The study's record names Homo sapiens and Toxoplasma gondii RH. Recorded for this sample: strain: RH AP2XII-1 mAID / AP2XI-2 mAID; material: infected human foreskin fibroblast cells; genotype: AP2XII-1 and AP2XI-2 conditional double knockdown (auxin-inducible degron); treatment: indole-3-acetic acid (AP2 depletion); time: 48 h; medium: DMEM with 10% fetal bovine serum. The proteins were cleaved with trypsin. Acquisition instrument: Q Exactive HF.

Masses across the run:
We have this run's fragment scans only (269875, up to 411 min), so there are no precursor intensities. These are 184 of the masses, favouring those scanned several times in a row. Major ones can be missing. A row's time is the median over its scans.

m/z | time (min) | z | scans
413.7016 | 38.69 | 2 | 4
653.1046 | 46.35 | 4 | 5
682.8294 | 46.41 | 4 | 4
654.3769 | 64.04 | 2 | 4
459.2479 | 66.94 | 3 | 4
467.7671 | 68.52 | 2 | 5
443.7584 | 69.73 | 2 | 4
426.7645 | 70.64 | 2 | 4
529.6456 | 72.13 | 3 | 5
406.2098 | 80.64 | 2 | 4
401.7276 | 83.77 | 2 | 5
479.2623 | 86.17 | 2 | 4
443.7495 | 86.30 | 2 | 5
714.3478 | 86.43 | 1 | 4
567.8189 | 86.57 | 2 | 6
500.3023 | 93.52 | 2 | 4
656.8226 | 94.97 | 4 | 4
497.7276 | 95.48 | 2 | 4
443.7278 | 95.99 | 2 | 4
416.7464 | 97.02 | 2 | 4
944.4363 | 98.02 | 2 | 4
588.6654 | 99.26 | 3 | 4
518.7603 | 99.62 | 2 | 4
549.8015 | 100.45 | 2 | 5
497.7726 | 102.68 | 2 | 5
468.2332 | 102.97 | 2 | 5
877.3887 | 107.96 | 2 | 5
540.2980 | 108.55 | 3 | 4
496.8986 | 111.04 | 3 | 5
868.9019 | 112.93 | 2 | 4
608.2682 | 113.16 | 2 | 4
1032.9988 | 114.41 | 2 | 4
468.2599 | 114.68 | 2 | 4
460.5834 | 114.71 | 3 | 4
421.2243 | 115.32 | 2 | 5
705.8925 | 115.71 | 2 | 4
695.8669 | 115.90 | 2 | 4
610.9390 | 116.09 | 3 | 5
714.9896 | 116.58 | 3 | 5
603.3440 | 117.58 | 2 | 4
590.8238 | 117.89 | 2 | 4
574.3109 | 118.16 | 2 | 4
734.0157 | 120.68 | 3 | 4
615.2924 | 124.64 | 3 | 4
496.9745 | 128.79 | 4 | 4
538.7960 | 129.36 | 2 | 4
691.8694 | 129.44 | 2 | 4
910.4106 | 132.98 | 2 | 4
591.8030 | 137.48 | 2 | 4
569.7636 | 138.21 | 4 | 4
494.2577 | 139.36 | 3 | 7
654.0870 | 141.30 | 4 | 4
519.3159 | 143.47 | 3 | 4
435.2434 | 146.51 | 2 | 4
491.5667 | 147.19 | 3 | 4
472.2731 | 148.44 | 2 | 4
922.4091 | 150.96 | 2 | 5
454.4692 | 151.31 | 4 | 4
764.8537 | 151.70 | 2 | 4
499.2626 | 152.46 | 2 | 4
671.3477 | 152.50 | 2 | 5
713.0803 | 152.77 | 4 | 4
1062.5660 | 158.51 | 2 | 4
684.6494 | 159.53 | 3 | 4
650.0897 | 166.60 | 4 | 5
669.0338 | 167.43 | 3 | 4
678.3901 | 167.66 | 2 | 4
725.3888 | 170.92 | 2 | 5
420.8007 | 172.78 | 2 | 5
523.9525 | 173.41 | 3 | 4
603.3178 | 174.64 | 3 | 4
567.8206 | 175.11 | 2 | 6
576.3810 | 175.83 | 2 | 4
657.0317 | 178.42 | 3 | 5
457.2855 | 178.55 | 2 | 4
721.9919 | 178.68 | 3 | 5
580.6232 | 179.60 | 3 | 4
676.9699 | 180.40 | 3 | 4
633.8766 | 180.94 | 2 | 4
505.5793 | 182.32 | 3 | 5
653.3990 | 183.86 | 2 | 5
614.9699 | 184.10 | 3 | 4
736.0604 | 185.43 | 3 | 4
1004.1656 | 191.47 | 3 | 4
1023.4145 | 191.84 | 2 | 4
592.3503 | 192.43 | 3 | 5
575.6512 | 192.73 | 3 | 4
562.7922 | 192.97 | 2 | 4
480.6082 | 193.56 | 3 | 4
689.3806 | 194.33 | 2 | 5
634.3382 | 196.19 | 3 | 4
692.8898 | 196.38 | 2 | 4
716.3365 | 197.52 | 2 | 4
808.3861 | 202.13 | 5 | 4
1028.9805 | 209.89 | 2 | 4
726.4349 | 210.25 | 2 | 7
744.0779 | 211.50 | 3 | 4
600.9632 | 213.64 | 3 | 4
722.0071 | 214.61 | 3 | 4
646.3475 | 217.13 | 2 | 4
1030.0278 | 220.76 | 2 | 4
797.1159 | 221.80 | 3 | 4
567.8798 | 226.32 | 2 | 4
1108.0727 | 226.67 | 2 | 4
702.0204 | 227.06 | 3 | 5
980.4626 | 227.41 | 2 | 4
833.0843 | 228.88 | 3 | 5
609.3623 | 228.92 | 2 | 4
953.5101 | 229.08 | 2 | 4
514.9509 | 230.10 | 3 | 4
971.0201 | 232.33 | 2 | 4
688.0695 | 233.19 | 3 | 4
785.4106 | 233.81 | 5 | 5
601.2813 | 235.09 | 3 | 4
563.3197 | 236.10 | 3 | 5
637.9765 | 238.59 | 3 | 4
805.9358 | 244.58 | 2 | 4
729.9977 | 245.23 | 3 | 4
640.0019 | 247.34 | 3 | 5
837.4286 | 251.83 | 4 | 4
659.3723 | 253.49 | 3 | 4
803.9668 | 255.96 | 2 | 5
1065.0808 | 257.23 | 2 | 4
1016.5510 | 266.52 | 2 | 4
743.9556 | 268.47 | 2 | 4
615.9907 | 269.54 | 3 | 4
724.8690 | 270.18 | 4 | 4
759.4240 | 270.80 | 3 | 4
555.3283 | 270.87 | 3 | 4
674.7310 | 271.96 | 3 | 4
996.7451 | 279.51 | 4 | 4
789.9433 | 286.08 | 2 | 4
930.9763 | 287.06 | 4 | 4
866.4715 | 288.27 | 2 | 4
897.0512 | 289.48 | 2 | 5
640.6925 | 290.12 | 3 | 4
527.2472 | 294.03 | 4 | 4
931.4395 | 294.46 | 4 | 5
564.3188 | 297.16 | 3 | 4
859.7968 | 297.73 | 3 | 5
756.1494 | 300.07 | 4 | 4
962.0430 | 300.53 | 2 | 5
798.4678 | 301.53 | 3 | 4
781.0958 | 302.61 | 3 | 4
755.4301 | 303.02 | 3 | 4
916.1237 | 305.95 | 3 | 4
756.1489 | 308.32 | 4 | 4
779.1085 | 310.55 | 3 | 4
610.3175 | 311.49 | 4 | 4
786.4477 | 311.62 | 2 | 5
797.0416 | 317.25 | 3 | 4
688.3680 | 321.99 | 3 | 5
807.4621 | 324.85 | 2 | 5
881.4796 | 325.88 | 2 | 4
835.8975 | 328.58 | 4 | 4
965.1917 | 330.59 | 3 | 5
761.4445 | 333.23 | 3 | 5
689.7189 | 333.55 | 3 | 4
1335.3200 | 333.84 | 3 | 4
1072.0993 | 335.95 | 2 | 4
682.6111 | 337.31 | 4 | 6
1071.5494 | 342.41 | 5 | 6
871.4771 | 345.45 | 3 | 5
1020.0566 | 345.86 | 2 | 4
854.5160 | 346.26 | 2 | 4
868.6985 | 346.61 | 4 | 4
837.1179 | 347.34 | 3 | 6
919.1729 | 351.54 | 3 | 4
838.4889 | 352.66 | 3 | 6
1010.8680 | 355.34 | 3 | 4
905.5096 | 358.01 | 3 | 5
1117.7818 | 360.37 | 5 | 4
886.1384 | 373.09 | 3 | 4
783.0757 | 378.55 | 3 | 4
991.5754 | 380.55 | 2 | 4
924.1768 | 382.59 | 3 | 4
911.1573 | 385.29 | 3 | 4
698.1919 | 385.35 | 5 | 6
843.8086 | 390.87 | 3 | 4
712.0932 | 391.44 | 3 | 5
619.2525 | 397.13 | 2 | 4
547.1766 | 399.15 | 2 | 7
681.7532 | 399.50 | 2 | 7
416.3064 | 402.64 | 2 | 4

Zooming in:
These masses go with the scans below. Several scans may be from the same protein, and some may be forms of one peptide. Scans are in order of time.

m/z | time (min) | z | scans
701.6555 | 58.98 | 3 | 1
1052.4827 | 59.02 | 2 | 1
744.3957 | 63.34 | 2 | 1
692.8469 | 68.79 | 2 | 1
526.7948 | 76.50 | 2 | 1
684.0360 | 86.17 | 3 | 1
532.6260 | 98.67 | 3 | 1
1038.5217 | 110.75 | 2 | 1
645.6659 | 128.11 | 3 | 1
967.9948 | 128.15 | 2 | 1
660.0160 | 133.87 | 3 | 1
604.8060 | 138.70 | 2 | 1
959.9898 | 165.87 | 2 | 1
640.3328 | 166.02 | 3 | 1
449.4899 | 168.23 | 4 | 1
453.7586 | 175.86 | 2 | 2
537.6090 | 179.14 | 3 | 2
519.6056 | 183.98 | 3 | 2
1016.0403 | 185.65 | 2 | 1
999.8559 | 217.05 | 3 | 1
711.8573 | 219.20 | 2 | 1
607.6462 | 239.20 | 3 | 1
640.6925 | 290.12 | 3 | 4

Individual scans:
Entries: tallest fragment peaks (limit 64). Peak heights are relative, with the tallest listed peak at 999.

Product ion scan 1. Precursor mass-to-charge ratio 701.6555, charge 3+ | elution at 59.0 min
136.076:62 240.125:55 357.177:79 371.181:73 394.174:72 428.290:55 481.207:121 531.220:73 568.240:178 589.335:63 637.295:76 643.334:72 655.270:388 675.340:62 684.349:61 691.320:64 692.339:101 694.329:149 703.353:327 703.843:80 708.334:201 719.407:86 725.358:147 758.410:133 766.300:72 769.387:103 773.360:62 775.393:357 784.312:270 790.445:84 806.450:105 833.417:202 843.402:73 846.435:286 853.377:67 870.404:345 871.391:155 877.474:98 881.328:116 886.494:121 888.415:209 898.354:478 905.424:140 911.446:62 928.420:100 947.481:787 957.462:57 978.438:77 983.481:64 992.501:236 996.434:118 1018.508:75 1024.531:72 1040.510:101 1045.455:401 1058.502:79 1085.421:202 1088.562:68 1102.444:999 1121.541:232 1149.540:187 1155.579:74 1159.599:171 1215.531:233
Call: QKNPGEAYIGFNESSSC[Carbamidomethyl]SK (99%)
Protein: RNA binding protein, putative (BN1205_107270, B9PZC9, Toxoplasma gondii)
What each peak is:
- y10, 1102.44
- y8, 898.35
- y6, 655.27
- b8-H2O, 870.40
- y7, 784.31
- y11, 1215.53
- b8, 888.42
- y10-NH3, 1085.42
- b7-NH3, 708.33
- y5, 568.24
- b8-NH3, 871.39
- b7, 725.36
- y4, 481.21
- y8-NH3, 881.33
- b10-H2O, 1040.51
- b6-NH3, 637.30
- y3, 394.17
- y7-H2O, 766.30
- imm(Y), 136.08

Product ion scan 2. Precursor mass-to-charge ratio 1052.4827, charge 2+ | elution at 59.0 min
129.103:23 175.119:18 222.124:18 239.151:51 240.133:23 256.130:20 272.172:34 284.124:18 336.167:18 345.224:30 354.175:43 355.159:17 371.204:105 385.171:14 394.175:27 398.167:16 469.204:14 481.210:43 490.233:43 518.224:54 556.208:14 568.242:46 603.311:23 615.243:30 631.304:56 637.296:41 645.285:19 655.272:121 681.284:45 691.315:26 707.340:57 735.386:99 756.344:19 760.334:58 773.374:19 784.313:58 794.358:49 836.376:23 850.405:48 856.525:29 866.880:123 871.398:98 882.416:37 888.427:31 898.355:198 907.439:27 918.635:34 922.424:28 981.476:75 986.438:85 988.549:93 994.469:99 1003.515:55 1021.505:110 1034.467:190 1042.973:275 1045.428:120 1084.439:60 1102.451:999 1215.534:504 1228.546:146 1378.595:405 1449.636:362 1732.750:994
Call: QKNPGEAYIGFNESSSC[Carbamidomethyl]SK picked at isotope +1 (99%)
Protein: RNA binding protein, putative (BN1205_107270, B9PZC9, Toxoplasma gondii)
What each peak is:
- y10, 1102.45
- y16, 1732.75
- y11, 1215.53
- y12, 1378.60
- y13, 1449.64
- precursor-H2O^2, 1042.97
- y8, 898.36
- y16^2, 866.88
- y6, 655.27
- y9, 1045.43
- b3, 371.20
- b8-NH3, 871.40
- y10-H2O, 1084.44
- y7, 784.31
- internal PGEAY, 518.22
- b2-H2O, 239.15
- y5, 568.24
- y12-NH3^2, 681.28
- b3-NH3, 354.18
- y4, 481.21
- b6-NH3, 637.30
- b8, 888.43
- y3, 394.18
- b2-NH3, 240.13
- y1-H2O, 129.10
- internal PGE, 284.12
- internal PGEA, 355.16
- internal NPGE, 398.17

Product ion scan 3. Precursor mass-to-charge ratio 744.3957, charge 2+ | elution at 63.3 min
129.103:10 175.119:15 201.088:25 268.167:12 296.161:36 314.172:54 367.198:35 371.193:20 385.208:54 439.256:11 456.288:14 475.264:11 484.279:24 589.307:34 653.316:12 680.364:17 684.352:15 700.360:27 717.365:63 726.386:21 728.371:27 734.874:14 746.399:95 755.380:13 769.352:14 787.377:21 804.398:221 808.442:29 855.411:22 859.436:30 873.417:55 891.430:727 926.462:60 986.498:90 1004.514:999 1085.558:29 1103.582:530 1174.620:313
Call: EALAVLSSQNAQTR (99%)
Protein: Guanylate binding protein, putative (BN1205_106310, B6KR20, Toxoplasma gondii)
What each peak is:
- y9, 1004.51
- y8, 891.43
- y10, 1103.58
- y11, 1174.62
- y7, 804.40
- y9-H2O, 986.50
- y6, 717.37
- y8-H2O, 873.42
- b4, 385.21
- b3, 314.17
- b3-H2O, 296.16
- b4-H2O, 367.20
- y5, 589.31
- b2, 201.09
- b5, 484.28
- y7-NH3, 787.38
- y1, 175.12
- y4, 475.26

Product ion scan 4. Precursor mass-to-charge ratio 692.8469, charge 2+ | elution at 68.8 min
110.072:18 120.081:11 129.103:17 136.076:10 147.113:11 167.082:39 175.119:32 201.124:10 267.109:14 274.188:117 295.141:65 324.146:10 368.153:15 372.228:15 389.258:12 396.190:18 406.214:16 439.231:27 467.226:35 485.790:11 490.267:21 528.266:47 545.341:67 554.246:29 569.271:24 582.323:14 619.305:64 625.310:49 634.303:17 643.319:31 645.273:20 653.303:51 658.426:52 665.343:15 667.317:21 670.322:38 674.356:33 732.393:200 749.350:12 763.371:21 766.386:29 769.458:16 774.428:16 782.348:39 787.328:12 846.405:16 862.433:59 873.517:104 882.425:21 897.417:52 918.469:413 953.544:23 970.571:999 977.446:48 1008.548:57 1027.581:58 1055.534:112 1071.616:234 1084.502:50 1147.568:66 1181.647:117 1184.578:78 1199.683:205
Call: VTEHWLETDVR (99%)
Protein: Guanylate binding protein, putative (BN1205_106310, B6KR20, Toxoplasma gondii)
What each peak is:
- y7, 918.47
- y6, 732.39
- y2, 274.19
- y8, 1055.53
- y9, 1184.58
- y5, 619.31
- b5, 653.30
- a5, 625.31
- y8^2, 528.27
- b4, 467.23
- y1, 175.12
- y10^2, 643.32
- b6, 766.39
- a4, 439.23
- y4, 490.27
- imm(H), 110.07
- y10-H2O^2, 634.30
- b2, 201.12

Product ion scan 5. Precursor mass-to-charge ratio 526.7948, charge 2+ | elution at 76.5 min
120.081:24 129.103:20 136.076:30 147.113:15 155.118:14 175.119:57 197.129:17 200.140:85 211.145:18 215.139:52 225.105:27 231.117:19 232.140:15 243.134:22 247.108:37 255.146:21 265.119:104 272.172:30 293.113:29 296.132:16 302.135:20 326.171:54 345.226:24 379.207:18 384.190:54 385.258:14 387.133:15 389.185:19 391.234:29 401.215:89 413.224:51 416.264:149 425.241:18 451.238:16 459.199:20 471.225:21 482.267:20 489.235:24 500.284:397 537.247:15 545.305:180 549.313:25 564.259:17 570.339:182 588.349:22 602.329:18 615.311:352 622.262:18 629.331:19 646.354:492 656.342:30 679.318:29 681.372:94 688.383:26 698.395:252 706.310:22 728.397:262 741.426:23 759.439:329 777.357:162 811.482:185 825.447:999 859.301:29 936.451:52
Call: NLPLDVPER (90%)
Protein: RNA binding protein, putative (BN1205_107270, B9PZC9, Toxoplasma gondii)
What each peak is:
- y7, 825.45
- y4, 500.28
- y5, 615.31
- y6, 728.40
- y3, 401.22
- a2, 200.14
- y1, 175.12
- y3-NH3, 384.19
- internal PLD, 326.17
- y7^2, 413.22
- internal LP, 211.15
- internal PLDV, 425.24
- internal VP, 197.13
Probably mixed in: EYLTEALGR, 2+, precursor 526.28. Ions: y2 232.14, b2 293.11, y3 345.23, y4 416.26, y5 545.31, y6 646.35, y7 759.44

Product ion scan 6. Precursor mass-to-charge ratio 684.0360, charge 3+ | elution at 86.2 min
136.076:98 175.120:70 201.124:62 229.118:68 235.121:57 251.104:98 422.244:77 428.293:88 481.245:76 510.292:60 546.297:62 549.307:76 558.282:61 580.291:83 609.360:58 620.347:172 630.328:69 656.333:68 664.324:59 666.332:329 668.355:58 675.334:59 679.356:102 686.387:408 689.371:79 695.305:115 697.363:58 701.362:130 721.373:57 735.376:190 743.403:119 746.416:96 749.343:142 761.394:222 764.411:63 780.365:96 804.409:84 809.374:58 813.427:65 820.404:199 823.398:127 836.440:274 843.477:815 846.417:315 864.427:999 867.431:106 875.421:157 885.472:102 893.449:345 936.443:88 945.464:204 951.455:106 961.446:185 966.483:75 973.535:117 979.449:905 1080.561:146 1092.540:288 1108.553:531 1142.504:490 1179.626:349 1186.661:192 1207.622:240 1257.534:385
Call: SGGPRPGGPTPFVPHVYTVK (90%)
Protein: RNA binding protein, putative (BN1205_107270, B9PZC9, Toxoplasma gondii)
What each peak is:
- b10, 864.43
- y7, 843.48
- b12, 1108.55
- a13, 1179.63
- b8, 666.33
- b10-H2O, 846.42
- a10, 836.44
- b13, 1207.62
- y10, 1186.66
- a12, 1080.56
- imm(Y), 136.08
- y6, 746.42
- y7^2, 422.24
- b11^2, 481.25
- y4, 510.29
- internal PHVYTV, 697.36
- y5, 609.36
- b15^2, 721.37

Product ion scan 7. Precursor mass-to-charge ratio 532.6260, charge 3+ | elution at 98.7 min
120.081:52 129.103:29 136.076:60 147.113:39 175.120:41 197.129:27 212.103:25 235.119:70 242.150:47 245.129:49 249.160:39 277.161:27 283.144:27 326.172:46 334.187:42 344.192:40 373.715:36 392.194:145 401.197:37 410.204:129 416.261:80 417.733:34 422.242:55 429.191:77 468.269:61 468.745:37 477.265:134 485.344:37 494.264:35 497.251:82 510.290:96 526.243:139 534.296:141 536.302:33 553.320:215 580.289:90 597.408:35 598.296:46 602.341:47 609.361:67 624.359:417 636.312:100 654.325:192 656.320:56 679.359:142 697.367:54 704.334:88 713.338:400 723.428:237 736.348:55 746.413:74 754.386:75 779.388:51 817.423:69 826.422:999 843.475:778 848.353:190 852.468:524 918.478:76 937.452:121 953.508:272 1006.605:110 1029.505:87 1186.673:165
Compared with scan 6, this peptide measures about 454.23 Da lighter. The peaks in common include scan 6's y4, y5, y6, y7, y7^2 and y10. Moved by the same mass, divided by the ion's charge: that scan's b8 to 212.10 (b3 here), b10 to 410.20 (b5 here), b12 to 654.33 (b7 here), b15^2 to 494.26 (b10^2 here).
Call: PGGPTPFVPHVYTVK (99%)
Protein: RNA binding protein, putative (BN1205_107270, B9PZC9, Toxoplasma gondii)
What each peak is:
- y7, 843.48
- b7, 654.33
- y10, 1186.67
- b5-H2O, 392.19
- b5, 410.20
- b7-H2O, 636.31
- y4, 510.29
- internal PHVY, 497.25
- y6, 746.41
- y5, 609.36
- imm(Y), 136.08
- y7^2, 422.24
- internal PHVYTV, 697.37
- imm(F), 120.08
- internal PHVYT, 598.30
- internal VPH, 334.19
- y1, 147.11
- y6^2, 373.72
- b10^2, 494.26
- y9-H2O^2, 536.30
- y1-H2O, 129.10
- b3, 212.10

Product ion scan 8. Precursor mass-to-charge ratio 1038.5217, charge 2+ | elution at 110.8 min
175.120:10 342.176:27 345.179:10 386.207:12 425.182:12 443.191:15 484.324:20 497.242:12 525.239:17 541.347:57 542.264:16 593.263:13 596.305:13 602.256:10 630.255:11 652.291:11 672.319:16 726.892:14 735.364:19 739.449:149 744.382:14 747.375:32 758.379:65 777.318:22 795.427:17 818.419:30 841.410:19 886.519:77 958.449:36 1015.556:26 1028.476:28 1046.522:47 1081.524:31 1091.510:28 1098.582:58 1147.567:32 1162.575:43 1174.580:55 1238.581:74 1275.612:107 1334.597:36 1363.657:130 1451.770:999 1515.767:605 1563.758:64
Call: ASQSSVPQQM[Oxidation]EFPTPLGVR picked at isotope +1 (90%)
Protein: Guanylate binding protein, putative (BN1205_106310, B6KR20, Toxoplasma gondii)
What each peak is:
- y13-CH4SO, 1451.77
- y13, 1515.77
- y7, 739.45
- y8, 886.52
- y13^2, 758.38
- y5, 541.35
- y9, 1015.56
- b6-H2O, 542.26
- b5-H2O, 443.19
- internal PQQM[Oxidation]E, 630.26
- y1, 175.12

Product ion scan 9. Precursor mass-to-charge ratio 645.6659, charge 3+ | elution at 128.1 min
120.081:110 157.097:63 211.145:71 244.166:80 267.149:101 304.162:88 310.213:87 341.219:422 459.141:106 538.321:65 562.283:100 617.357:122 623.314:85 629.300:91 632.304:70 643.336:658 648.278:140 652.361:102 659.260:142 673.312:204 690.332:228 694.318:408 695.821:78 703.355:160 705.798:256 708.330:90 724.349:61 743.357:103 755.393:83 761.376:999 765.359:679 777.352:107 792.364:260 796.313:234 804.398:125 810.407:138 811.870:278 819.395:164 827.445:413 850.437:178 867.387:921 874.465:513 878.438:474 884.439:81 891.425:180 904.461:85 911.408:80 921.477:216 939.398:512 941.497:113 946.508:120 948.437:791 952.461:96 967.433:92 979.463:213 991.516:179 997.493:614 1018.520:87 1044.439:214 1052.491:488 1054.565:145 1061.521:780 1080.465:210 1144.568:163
Call: KLDM[Oxidation]SLDELIAQENATK (90%)
Protein: RNA binding protein, putative (BN1205_107270, B9PZC9, Toxoplasma gondii)
What each peak is:
- y7, 761.38
- b8, 948.44
- b9, 1061.52
- y8, 874.47
- y6, 690.33
- y6-NH3, 673.31
- b7, 819.40
- y7-H2O, 743.36
- y5, 562.28
- b11^2, 623.31
- b7-CH4SO, 755.39
- b8-CH4SO, 884.44
Probably mixed in: SPAGSIVHELNPNFQPPK, 3+, precursor 644.67. Ions: y2 244.17, y3 341.22, y7 827.45, b9 878.44, b10 991.52, y9 1054.57

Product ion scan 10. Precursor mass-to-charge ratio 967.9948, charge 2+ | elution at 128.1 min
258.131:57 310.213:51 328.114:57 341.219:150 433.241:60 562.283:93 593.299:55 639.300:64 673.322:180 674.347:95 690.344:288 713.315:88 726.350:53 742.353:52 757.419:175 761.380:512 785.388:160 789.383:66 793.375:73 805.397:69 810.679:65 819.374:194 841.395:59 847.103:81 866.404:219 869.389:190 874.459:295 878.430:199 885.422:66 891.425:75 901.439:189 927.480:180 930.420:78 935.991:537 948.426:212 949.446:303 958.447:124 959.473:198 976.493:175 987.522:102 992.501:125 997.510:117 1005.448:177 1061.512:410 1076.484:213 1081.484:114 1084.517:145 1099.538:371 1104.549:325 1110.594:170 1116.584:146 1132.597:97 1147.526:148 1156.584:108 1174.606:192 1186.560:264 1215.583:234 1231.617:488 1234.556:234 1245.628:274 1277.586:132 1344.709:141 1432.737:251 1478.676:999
The same neutral mass as scan 9, at another charge and at about the same time. The peaks in common include that scan's b8, b9, y5, y6, y7 and y8.
Call: KLDM[Oxidation]SLDELIAQENATK (99%)
Protein: RNA binding protein, putative (BN1205_107270, B9PZC9, Toxoplasma gondii)
What each peak is:
- precursor-CH4SO^2, 935.99
- y7, 761.38
- y11, 1231.62
- b9, 1061.51
- y8, 874.46
- y6, 690.34
- b11, 1245.63
- b8, 948.43
- precursor-NH3^2, 959.47
- b10, 1174.61
- y6-NH3, 673.32
- y10, 1116.58
- y12, 1344.71
- b10-H2O, 1156.58
- y5, 562.28
- b8-H2O, 930.42
- y4, 433.24

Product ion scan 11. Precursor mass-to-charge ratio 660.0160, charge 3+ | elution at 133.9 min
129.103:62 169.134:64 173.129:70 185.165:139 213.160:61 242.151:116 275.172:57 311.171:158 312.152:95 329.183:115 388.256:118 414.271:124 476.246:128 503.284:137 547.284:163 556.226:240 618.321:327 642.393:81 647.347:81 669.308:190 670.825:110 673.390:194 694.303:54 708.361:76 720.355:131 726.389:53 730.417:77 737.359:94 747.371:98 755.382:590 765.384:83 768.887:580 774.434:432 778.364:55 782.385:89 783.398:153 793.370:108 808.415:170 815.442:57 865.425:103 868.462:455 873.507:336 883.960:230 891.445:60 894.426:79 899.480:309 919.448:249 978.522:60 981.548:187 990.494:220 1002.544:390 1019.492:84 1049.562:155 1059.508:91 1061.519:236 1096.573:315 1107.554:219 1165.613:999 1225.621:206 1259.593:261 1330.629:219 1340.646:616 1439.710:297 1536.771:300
Call: IQSLPVDEDILHAASQNK (99%)
Protein: Guanylate binding protein, putative (BN1205_106310, B6KR20, Toxoplasma gondii)
What each peak is:
- y12, 1340.65
- y7, 755.38
- y14^2, 768.89
- y8, 868.46
- y6, 618.32
- y10, 1096.57
- y14, 1536.77
- y13, 1439.71
- internal PVDED, 556.23
- y11, 1225.62
- internal PVDEDI, 669.31
- y9, 981.55
- y5, 547.28
- b3-H2O, 311.17
- y13^2, 720.36
- y4, 476.25
- b2, 242.15
- b3, 329.18
- y12^2, 670.83
- b8-NH3, 865.43
- b3-NH3, 312.15
- y7-H2O, 737.36
- y1-H2O, 129.10

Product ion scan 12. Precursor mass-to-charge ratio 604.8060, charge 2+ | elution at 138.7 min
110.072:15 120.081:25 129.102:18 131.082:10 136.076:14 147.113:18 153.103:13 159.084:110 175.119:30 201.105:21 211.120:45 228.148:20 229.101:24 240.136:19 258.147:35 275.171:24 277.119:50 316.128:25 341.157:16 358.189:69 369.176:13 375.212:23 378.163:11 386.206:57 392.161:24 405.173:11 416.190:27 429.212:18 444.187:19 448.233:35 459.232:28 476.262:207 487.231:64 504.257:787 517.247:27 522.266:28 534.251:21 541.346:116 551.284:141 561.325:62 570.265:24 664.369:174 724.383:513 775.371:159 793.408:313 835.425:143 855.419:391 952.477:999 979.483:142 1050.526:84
Call: TGAWEIFEQK (90%)
Protein: Guanylate binding protein, putative (BN1205_106310, B6KR20, Toxoplasma gondii)
What each peak is:
- y6, 793.41
- y5, 664.37
- y7, 979.48
- y4, 551.28
- y8, 1050.53
- y3-H2O, 386.21
- y2-NH3, 258.15
- b4, 416.19
- y8-NH3^2, 517.25
- imm(F), 120.08
- y2, 275.17
- y4-NH3, 534.25
- internal GAWE, 444.19
- y1, 147.11
- y1-H2O, 129.10
- internal WEI, 429.21
- a2, 131.08
Probably mixed in: ASVPMYLLC[Carbamidomethyl]R, 2+, precursor 605.31. Ions: y1 175.12, y3 448.23, y5 724.38, y6 855.42, y7 952.48

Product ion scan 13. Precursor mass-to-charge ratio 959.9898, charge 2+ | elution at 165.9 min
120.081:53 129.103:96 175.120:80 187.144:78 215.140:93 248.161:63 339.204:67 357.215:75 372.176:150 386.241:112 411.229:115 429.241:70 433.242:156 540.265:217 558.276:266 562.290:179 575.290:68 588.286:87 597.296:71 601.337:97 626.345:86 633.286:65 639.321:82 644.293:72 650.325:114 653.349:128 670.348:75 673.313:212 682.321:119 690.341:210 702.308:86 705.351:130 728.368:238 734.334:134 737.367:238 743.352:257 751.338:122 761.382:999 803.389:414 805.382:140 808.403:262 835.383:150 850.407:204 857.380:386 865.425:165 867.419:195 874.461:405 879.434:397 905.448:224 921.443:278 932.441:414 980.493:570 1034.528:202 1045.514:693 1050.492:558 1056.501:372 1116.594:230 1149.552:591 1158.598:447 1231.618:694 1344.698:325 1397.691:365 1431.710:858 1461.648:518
Compared with scan 10, the neutral mass is about 16.01 Da lighter. Shared peaks include scan 10's y4, y5, y6, y7, y8, y10, y11 and y12. Moved by the same mass: scan 10's b9 to 1045.51, b10 to 1158.60.
Call: KLDMSLDELIAQENATK (90%)
Protein: RNA binding protein, putative (BN1205_107270, B9PZC9, Toxoplasma gondii)
What each peak is:
- y7, 761.38
- y13, 1431.71
- y11, 1231.62
- b9, 1045.51
- b10, 1158.60
- b7, 803.39
- b8, 932.44
- y8, 874.46
- y12, 1344.70
- y10, 1116.59
- y6-NH3, 673.31
- y6, 690.34
- y5, 562.29
- y4, 433.24
- y1-H2O, 129.10
- b3, 357.22
- b6-H2O, 670.35
- b5, 575.29
- b3-H2O, 339.20
- y2, 248.16

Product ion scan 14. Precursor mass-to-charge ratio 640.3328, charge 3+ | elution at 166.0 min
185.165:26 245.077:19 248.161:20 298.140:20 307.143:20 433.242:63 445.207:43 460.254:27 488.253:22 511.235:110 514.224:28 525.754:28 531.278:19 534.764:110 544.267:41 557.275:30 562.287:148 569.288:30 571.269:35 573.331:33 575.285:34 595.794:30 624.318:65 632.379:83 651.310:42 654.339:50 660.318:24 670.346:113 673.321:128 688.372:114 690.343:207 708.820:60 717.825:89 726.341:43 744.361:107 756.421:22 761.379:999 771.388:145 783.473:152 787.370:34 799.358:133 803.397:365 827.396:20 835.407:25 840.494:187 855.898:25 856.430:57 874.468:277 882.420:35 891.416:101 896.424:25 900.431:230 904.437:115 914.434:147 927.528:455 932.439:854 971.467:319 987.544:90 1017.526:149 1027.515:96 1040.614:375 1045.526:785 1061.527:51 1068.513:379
The same neutral mass as scan 13, at another charge and at about the same time. Recurring here: that scan's b8, b9, y2, y4, y5, y6, y7 and y8.
Call: KLDMSLDELIAQENATK (99%)
Protein: RNA binding protein, putative (BN1205_107270, B9PZC9, Toxoplasma gondii)
What each peak is:
- y7, 761.38
- b8, 932.44
- b9, 1045.53
- b7, 803.40
- y8, 874.47
- y6, 690.34
- a9, 1017.53
- y5, 562.29
- b8-H2O, 914.43
- y6-NH3, 673.32
- b6, 688.37
- y7-NH3, 744.36
- b9-H2O, 1027.52
- y9, 987.54
- y4, 433.24
- y5-H2O, 544.27
- b5, 575.29
- b5-H2O, 557.28
- b4, 488.25
- y2, 248.16
- internal DE, 245.08
Probably mixed in: VIPAEFIGFC[Carbamidomethyl]K, 2+, precursor 640.84. Ions: y2 307.14, y4 511.24, y5 624.32, y6 771.39, y7 900.43, y8 971.47, y9 1068.51

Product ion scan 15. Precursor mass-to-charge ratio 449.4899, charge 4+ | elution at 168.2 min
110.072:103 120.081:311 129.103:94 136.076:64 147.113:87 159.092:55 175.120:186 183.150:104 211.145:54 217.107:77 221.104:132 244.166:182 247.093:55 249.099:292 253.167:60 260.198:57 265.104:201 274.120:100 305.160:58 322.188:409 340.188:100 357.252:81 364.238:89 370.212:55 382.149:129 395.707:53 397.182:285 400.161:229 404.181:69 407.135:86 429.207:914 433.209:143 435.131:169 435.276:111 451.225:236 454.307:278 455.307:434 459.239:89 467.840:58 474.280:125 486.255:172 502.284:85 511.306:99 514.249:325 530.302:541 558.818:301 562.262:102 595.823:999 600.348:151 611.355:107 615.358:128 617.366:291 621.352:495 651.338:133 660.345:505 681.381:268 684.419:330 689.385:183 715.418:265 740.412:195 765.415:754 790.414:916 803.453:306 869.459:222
Call: QHPLEMLRPLEEFR (99%)
Protein: Guanylate binding protein, putative (BN1205_106310, B6KR20, Toxoplasma gondii)
What each peak is:
- y9^2, 595.82
- y6, 790.41
- y12^2, 765.42
- y8^2, 530.30
- y10^2, 660.35
- y2, 322.19
- imm(F), 120.08
- b2-NH3, 249.10
- y3, 451.23
- internal PLEMLR, 740.41
- y1, 175.12
- y10-H2O^2, 651.34
- imm(H), 110.07
- y4-H2O, 562.26
- internal PLE, 340.19
- b4-NH3, 459.24
- y2-NH3, 305.16
- y6^2, 395.71

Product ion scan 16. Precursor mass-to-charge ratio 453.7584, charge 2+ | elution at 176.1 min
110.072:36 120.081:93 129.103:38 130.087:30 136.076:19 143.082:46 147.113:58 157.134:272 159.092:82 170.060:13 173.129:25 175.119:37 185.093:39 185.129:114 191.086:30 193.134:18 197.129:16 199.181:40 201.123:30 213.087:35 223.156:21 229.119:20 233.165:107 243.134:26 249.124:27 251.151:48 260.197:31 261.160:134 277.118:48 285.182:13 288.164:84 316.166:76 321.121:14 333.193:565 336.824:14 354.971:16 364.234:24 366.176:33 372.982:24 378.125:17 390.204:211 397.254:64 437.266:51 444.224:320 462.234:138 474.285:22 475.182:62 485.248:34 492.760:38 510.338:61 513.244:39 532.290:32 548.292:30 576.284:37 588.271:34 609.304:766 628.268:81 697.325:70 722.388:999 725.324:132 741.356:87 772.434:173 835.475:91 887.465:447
Call: ALLFEWK (99%)
Protein: Guanylate binding protein, putative (BN1205_106310, B6KR20, Toxoplasma gondii)
What each peak is:
- y5, 722.39
- y4, 609.30
- y2, 333.19
- y3-H2O, 444.22
- a2, 157.13
- internal LFE, 390.20
- y3, 462.23
- internal LF, 261.16
- b2, 185.13
- internal LF-CO, 233.17
- imm(F), 120.08
- y6, 835.48
- imm(W), 159.09
- y2-NH3, 316.17
- y1, 147.11
- internal FE, 277.12
- y1-H2O, 129.10
- internal LFEW, 576.28
- y1-NH3, 130.09
- internal FE-CO, 249.12

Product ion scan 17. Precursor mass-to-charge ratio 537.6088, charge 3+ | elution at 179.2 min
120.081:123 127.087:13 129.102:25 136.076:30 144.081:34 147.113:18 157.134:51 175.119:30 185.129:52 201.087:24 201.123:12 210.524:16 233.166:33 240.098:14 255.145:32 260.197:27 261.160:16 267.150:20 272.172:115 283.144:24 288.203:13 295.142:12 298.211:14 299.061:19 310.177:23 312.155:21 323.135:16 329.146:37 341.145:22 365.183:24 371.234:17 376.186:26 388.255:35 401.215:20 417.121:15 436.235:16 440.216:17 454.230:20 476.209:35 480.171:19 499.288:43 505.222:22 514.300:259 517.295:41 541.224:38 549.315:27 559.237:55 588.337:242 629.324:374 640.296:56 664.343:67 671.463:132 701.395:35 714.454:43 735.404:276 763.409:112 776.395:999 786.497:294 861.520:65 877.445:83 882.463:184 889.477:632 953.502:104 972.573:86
Call: AEEQTVAFFAEQLK (99%)
Protein: Guanylate binding protein, putative (BN1205_106310, B6KR20, Toxoplasma gondii)
What each peak is:
- y6, 735.40
- y5, 588.34
- y7, 882.46
- imm(F), 120.08
- y8, 953.50
- b6-H2O, 640.30
- b5, 559.24
- y4-H2O, 499.29
- y4, 517.30
- b5-H2O, 541.22
- internal AEQ, 329.15
- y3, 388.26
- y2, 260.20
- y1-H2O, 129.10
- b2, 201.09
- y1, 147.11
- y3-NH3, 371.23
Probably mixed in: ALLFDLEPR, 2+, precursor 537.30. Ions: y1 175.12, b2 185.13, y2 272.17, b3 298.21, y3 401.22, y4 514.30, y5 629.32, y6 776.40, y7 889.48

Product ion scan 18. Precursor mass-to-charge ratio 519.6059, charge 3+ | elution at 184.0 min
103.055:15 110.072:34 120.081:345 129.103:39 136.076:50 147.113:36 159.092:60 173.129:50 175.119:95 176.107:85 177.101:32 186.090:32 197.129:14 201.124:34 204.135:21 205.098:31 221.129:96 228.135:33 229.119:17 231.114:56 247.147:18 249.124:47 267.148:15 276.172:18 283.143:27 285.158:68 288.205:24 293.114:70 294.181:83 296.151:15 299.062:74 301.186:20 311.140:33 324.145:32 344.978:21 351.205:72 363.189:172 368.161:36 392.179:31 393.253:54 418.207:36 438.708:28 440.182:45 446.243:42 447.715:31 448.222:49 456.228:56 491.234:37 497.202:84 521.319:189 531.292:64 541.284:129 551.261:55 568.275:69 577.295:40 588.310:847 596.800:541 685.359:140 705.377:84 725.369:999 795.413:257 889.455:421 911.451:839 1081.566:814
Call: FTVQGLWHGLQDR (99%)
Protein: Guanylate binding protein, putative (BN1205_106310, B6KR20, Toxoplasma gondii)
What each peak is:
- y6, 725.37
- y5, 588.31
- y7, 911.45
- y9, 1081.57
- y10-NH3^2, 596.80
- imm(F), 120.08
- y6^2, 363.19
- y9^2, 541.28
- a2, 221.13
- y1, 175.12
- y12^2, 705.38
- internal VQG, 285.16
- y4, 531.29
- imm(W), 159.09
- b2-H2O, 231.11
- y7^2, 456.23
- internal TV-CO, 173.13
- b2, 249.12
- y3, 418.21
- imm(H), 110.07
- internal TV, 201.12
- internal VQ, 228.14
- internal WH, 324.15
- y7-NH3^2, 447.72
- internal WH-CO, 296.15

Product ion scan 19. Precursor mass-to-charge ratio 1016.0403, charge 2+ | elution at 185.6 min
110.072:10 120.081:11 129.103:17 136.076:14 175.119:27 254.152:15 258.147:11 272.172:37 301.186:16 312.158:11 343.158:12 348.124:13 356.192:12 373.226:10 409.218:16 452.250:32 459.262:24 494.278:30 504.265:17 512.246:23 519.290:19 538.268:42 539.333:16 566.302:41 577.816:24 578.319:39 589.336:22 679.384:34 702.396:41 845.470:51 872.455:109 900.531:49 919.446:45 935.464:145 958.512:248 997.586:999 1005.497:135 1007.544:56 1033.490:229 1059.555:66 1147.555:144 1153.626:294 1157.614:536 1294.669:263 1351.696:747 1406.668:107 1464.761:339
Call: GGPPSGLLGHC[Carbamidomethyl]PPTLAFVPR picked at isotope +1 (99%)
Protein: RNA binding protein, putative (BN1205_107270, B9PZC9, Toxoplasma gondii)
What each peak is:
- y9, 997.59
- y12, 1351.70
- y10, 1157.61
- y13, 1464.76
- y11, 1294.67
- y18^2, 958.51
- b11, 1033.49
- a11, 1005.50
- y8, 900.53
- b7, 566.30
- y2, 272.17
- b8, 679.38
- internal PPSGL, 452.25
- y1, 175.12
- internal SGL, 258.15
- imm(F), 120.08
- imm(H), 110.07

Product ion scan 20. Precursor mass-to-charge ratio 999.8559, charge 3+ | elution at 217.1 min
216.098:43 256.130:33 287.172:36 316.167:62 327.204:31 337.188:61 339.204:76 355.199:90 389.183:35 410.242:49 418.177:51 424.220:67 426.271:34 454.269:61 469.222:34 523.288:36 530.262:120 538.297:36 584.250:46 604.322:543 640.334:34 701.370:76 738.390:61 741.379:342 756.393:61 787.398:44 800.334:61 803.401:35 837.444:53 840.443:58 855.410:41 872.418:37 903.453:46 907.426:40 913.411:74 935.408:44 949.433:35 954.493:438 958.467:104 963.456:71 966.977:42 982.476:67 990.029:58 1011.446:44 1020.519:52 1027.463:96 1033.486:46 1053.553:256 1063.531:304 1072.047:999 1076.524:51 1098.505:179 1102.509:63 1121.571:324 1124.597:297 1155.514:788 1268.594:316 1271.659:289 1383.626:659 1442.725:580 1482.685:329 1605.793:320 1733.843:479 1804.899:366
Call: SAGVSPASVVPLQAGAYGNFAVNVHPNFAR (99%)
Protein: RNA binding protein, putative (BN1205_107270, B9PZC9, Toxoplasma gondii)
What each peak is:
- y20^2, 1072.05
- y13, 1442.73
- y5, 604.32
- y16, 1733.84
- y8, 954.49
- y17, 1804.90
- y6, 741.38
- y21^2, 1121.57
- y14, 1605.79
- y20-NH3^2, 1063.53
- y10, 1124.60
- y11, 1271.66
- y9, 1053.55
- y18-NH3^2, 958.47
- internal VSPA, 355.20
- internal PLQ, 339.20
- internal PASVV, 454.27
- b9, 756.39
- y7, 840.44
- b10-H2O, 837.44
- internal PLQA, 410.24
- b3, 216.10
- y18^2, 966.98
- internal PLQAGA, 538.30
- y14^2, 803.40
- internal SPA, 256.13

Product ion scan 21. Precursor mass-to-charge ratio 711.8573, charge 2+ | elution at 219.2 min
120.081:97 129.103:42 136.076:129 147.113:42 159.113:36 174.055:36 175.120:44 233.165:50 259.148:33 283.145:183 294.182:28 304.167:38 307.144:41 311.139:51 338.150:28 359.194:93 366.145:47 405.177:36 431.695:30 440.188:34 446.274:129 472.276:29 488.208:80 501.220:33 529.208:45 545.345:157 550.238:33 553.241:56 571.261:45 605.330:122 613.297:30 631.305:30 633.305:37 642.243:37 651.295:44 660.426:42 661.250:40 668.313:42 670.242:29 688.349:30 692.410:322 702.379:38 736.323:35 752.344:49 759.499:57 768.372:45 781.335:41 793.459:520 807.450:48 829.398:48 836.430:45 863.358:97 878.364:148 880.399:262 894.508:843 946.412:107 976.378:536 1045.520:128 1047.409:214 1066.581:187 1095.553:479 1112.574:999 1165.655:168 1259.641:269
Call: YFW[Dioxidation]TTFVSLAR (90%)
Protein: Guanylate binding protein, putative (BN1205_106310, B6KR20, Toxoplasma gondii)
What each peak is:
- y9, 1112.57
- y8, 894.51
- y7, 793.46
- y9-NH3, 1095.55
- y6, 692.41
- y10, 1259.64
- a2, 283.15
- y5, 545.35
- b6, 878.36
- y4, 446.27
- imm(Y), 136.08
- imm(F), 120.08
- b2, 311.14
- internal FW[Dioxidation], 366.15
- b3, 529.21
- y1, 175.12
- a3, 501.22
- internal FW[Dioxidation]-CO, 338.15

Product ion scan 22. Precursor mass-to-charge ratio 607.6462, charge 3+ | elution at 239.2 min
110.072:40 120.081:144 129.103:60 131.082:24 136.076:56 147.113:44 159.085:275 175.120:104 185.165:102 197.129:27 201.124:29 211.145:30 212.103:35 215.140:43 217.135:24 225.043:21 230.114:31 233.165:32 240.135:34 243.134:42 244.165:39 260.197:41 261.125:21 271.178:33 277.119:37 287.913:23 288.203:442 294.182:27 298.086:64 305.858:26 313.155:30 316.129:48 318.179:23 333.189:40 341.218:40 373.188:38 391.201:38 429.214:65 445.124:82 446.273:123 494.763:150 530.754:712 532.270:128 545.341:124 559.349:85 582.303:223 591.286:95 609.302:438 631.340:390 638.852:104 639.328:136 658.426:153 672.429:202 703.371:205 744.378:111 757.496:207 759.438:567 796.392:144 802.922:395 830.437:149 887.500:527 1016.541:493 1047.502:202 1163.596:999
Against scan 12, the neutral mass is about 612.32 Da heavier. Shifted by that mass: scan 12's y1 to 759.44 (y6 here), y2 to 887.50 (y7 here), y4 to 1163.60 (y9 here).
Call: TGAWEIFEQKVEDLR (99%)
Protein: Guanylate binding protein, putative (BN1205_106310, B6KR20, Toxoplasma gondii)
What each peak is:
- y9, 1163.60
- y6, 759.44
- y7, 887.50
- y8, 1016.54
- y2, 288.20
- y5, 631.34
- y9^2, 582.30
- y11^2, 703.37
- imm(F), 120.08
- y4, 532.27
- y10^2, 638.85
- y1, 175.12
- internal WEI, 429.21
- internal WE, 316.13
- internal EI-CO, 215.14
- internal EI, 243.13
- internal FE, 277.12
- b3-H2O, 212.10
- y2-NH3, 271.18
- b3, 230.11
- a2, 131.08

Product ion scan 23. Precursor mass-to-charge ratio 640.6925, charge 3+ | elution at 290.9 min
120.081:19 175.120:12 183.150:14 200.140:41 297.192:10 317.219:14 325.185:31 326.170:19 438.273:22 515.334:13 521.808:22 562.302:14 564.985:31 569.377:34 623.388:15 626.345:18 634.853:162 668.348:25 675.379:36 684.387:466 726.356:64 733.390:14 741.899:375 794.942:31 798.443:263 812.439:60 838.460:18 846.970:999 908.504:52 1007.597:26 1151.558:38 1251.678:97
Call: NLPLDVPERELENLLR (99%)
Protein: RNA binding protein, putative (BN1205_107270, B9PZC9, Toxoplasma gondii)
What each peak is:
- y14^2, 846.97
- y11^2, 684.39
- y12^2, 741.90
- y13^2, 798.44
- y10^2, 634.85
- y10-NH3, 1251.68
- a2, 200.14
- y11-H2O^2, 675.38
- y14^3, 564.99
- b3, 325.19
- y8^2, 521.81
- b4, 438.27
- internal PLD, 326.17
- y14-NH3^2, 838.46
- y10-NH3^2, 626.35
- y12-NH3^2, 733.39
- y4, 515.33
- y1, 175.12
- a3, 297.19

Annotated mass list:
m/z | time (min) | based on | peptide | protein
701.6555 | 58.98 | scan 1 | QKNPGEAYIGFNESSSC[Carbamidomethyl]SK | RNA binding protein, putative (B9PZC9)
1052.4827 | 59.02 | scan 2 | QKNPGEAYIGFNESSSC[Carbamidomethyl]SK picked at isotope +1 | RNA binding protein, putative (B9PZC9)
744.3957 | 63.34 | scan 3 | EALAVLSSQNAQTR | Guanylate binding protein, putative (B6KR20)
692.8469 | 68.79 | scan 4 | VTEHWLETDVR | Guanylate binding protein, putative (B6KR20)
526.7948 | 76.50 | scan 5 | NLPLDVPER | RNA binding protein, putative (B9PZC9)
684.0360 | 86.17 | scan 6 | SGGPRPGGPTPFVPHVYTVK | RNA binding protein, putative (B9PZC9)
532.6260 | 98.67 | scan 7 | PGGPTPFVPHVYTVK | RNA binding protein, putative (B9PZC9)
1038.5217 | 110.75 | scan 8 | ASQSSVPQQM[Oxidation]EFPTPLGVR picked at isotope +1 | Guanylate binding protein, putative (B6KR20)
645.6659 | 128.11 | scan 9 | KLDM[Oxidation]SLDELIAQENATK | RNA binding protein, putative (B9PZC9)
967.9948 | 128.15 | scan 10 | KLDM[Oxidation]SLDELIAQENATK | RNA binding protein, putative (B9PZC9)
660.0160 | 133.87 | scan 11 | IQSLPVDEDILHAASQNK | Guanylate binding protein, putative (B6KR20)
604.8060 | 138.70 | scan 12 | TGAWEIFEQK | Guanylate binding protein, putative (B6KR20)
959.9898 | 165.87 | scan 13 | KLDMSLDELIAQENATK | RNA binding protein, putative (B9PZC9)
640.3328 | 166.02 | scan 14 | KLDMSLDELIAQENATK | RNA binding protein, putative (B9PZC9)
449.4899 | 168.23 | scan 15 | QHPLEMLRPLEEFR | Guanylate binding protein, putative (B6KR20)
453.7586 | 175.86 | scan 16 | ALLFEWK | Guanylate binding protein, putative (B6KR20)
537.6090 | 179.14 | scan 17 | AEEQTVAFFAEQLK | Guanylate binding protein, putative (B6KR20)
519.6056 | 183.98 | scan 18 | FTVQGLWHGLQDR | Guanylate binding protein, putative (B6KR20)
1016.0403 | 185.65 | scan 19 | GGPPSGLLGHC[Carbamidomethyl]PPTLAFVPR picked at isotope +1 | RNA binding protein, putative (B9PZC9)
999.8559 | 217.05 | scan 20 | SAGVSPASVVPLQAGAYGNFAVNVHPNFAR | RNA binding protein, putative (B9PZC9)
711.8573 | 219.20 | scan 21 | YFW[Dioxidation]TTFVSLAR | Guanylate binding protein, putative (B6KR20)
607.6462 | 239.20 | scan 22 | TGAWEIFEQKVEDLR | Guanylate binding protein, putative (B6KR20)
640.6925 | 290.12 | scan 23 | NLPLDVPERELENLLR | RNA binding protein, putative (B9PZC9)

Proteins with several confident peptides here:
- Scans 1, 2, 5, 6, 7, 9, 10, 13, 14, 19, 20 and 23: 8 peptides of RNA binding protein, putative (BN1205_107270, B9PZC9, Toxoplasma gondii). These scans cover residues 12-28, 85-104, 107-122, 138-156 and 200-249 of its 372 residues.
- Scans 3, 4, 8, 11, 12, 15, 16, 17, 18, 21 and 22: 11 peptides of Guanylate binding protein, putative (BN1205_106310, B6KR20, Toxoplasma gondii). These scans cover residues 846-895, 953-970, 1038-1048, 1050-1063, 1076-1086, 1152-1164 and 1233-1251 of its 1281 residues.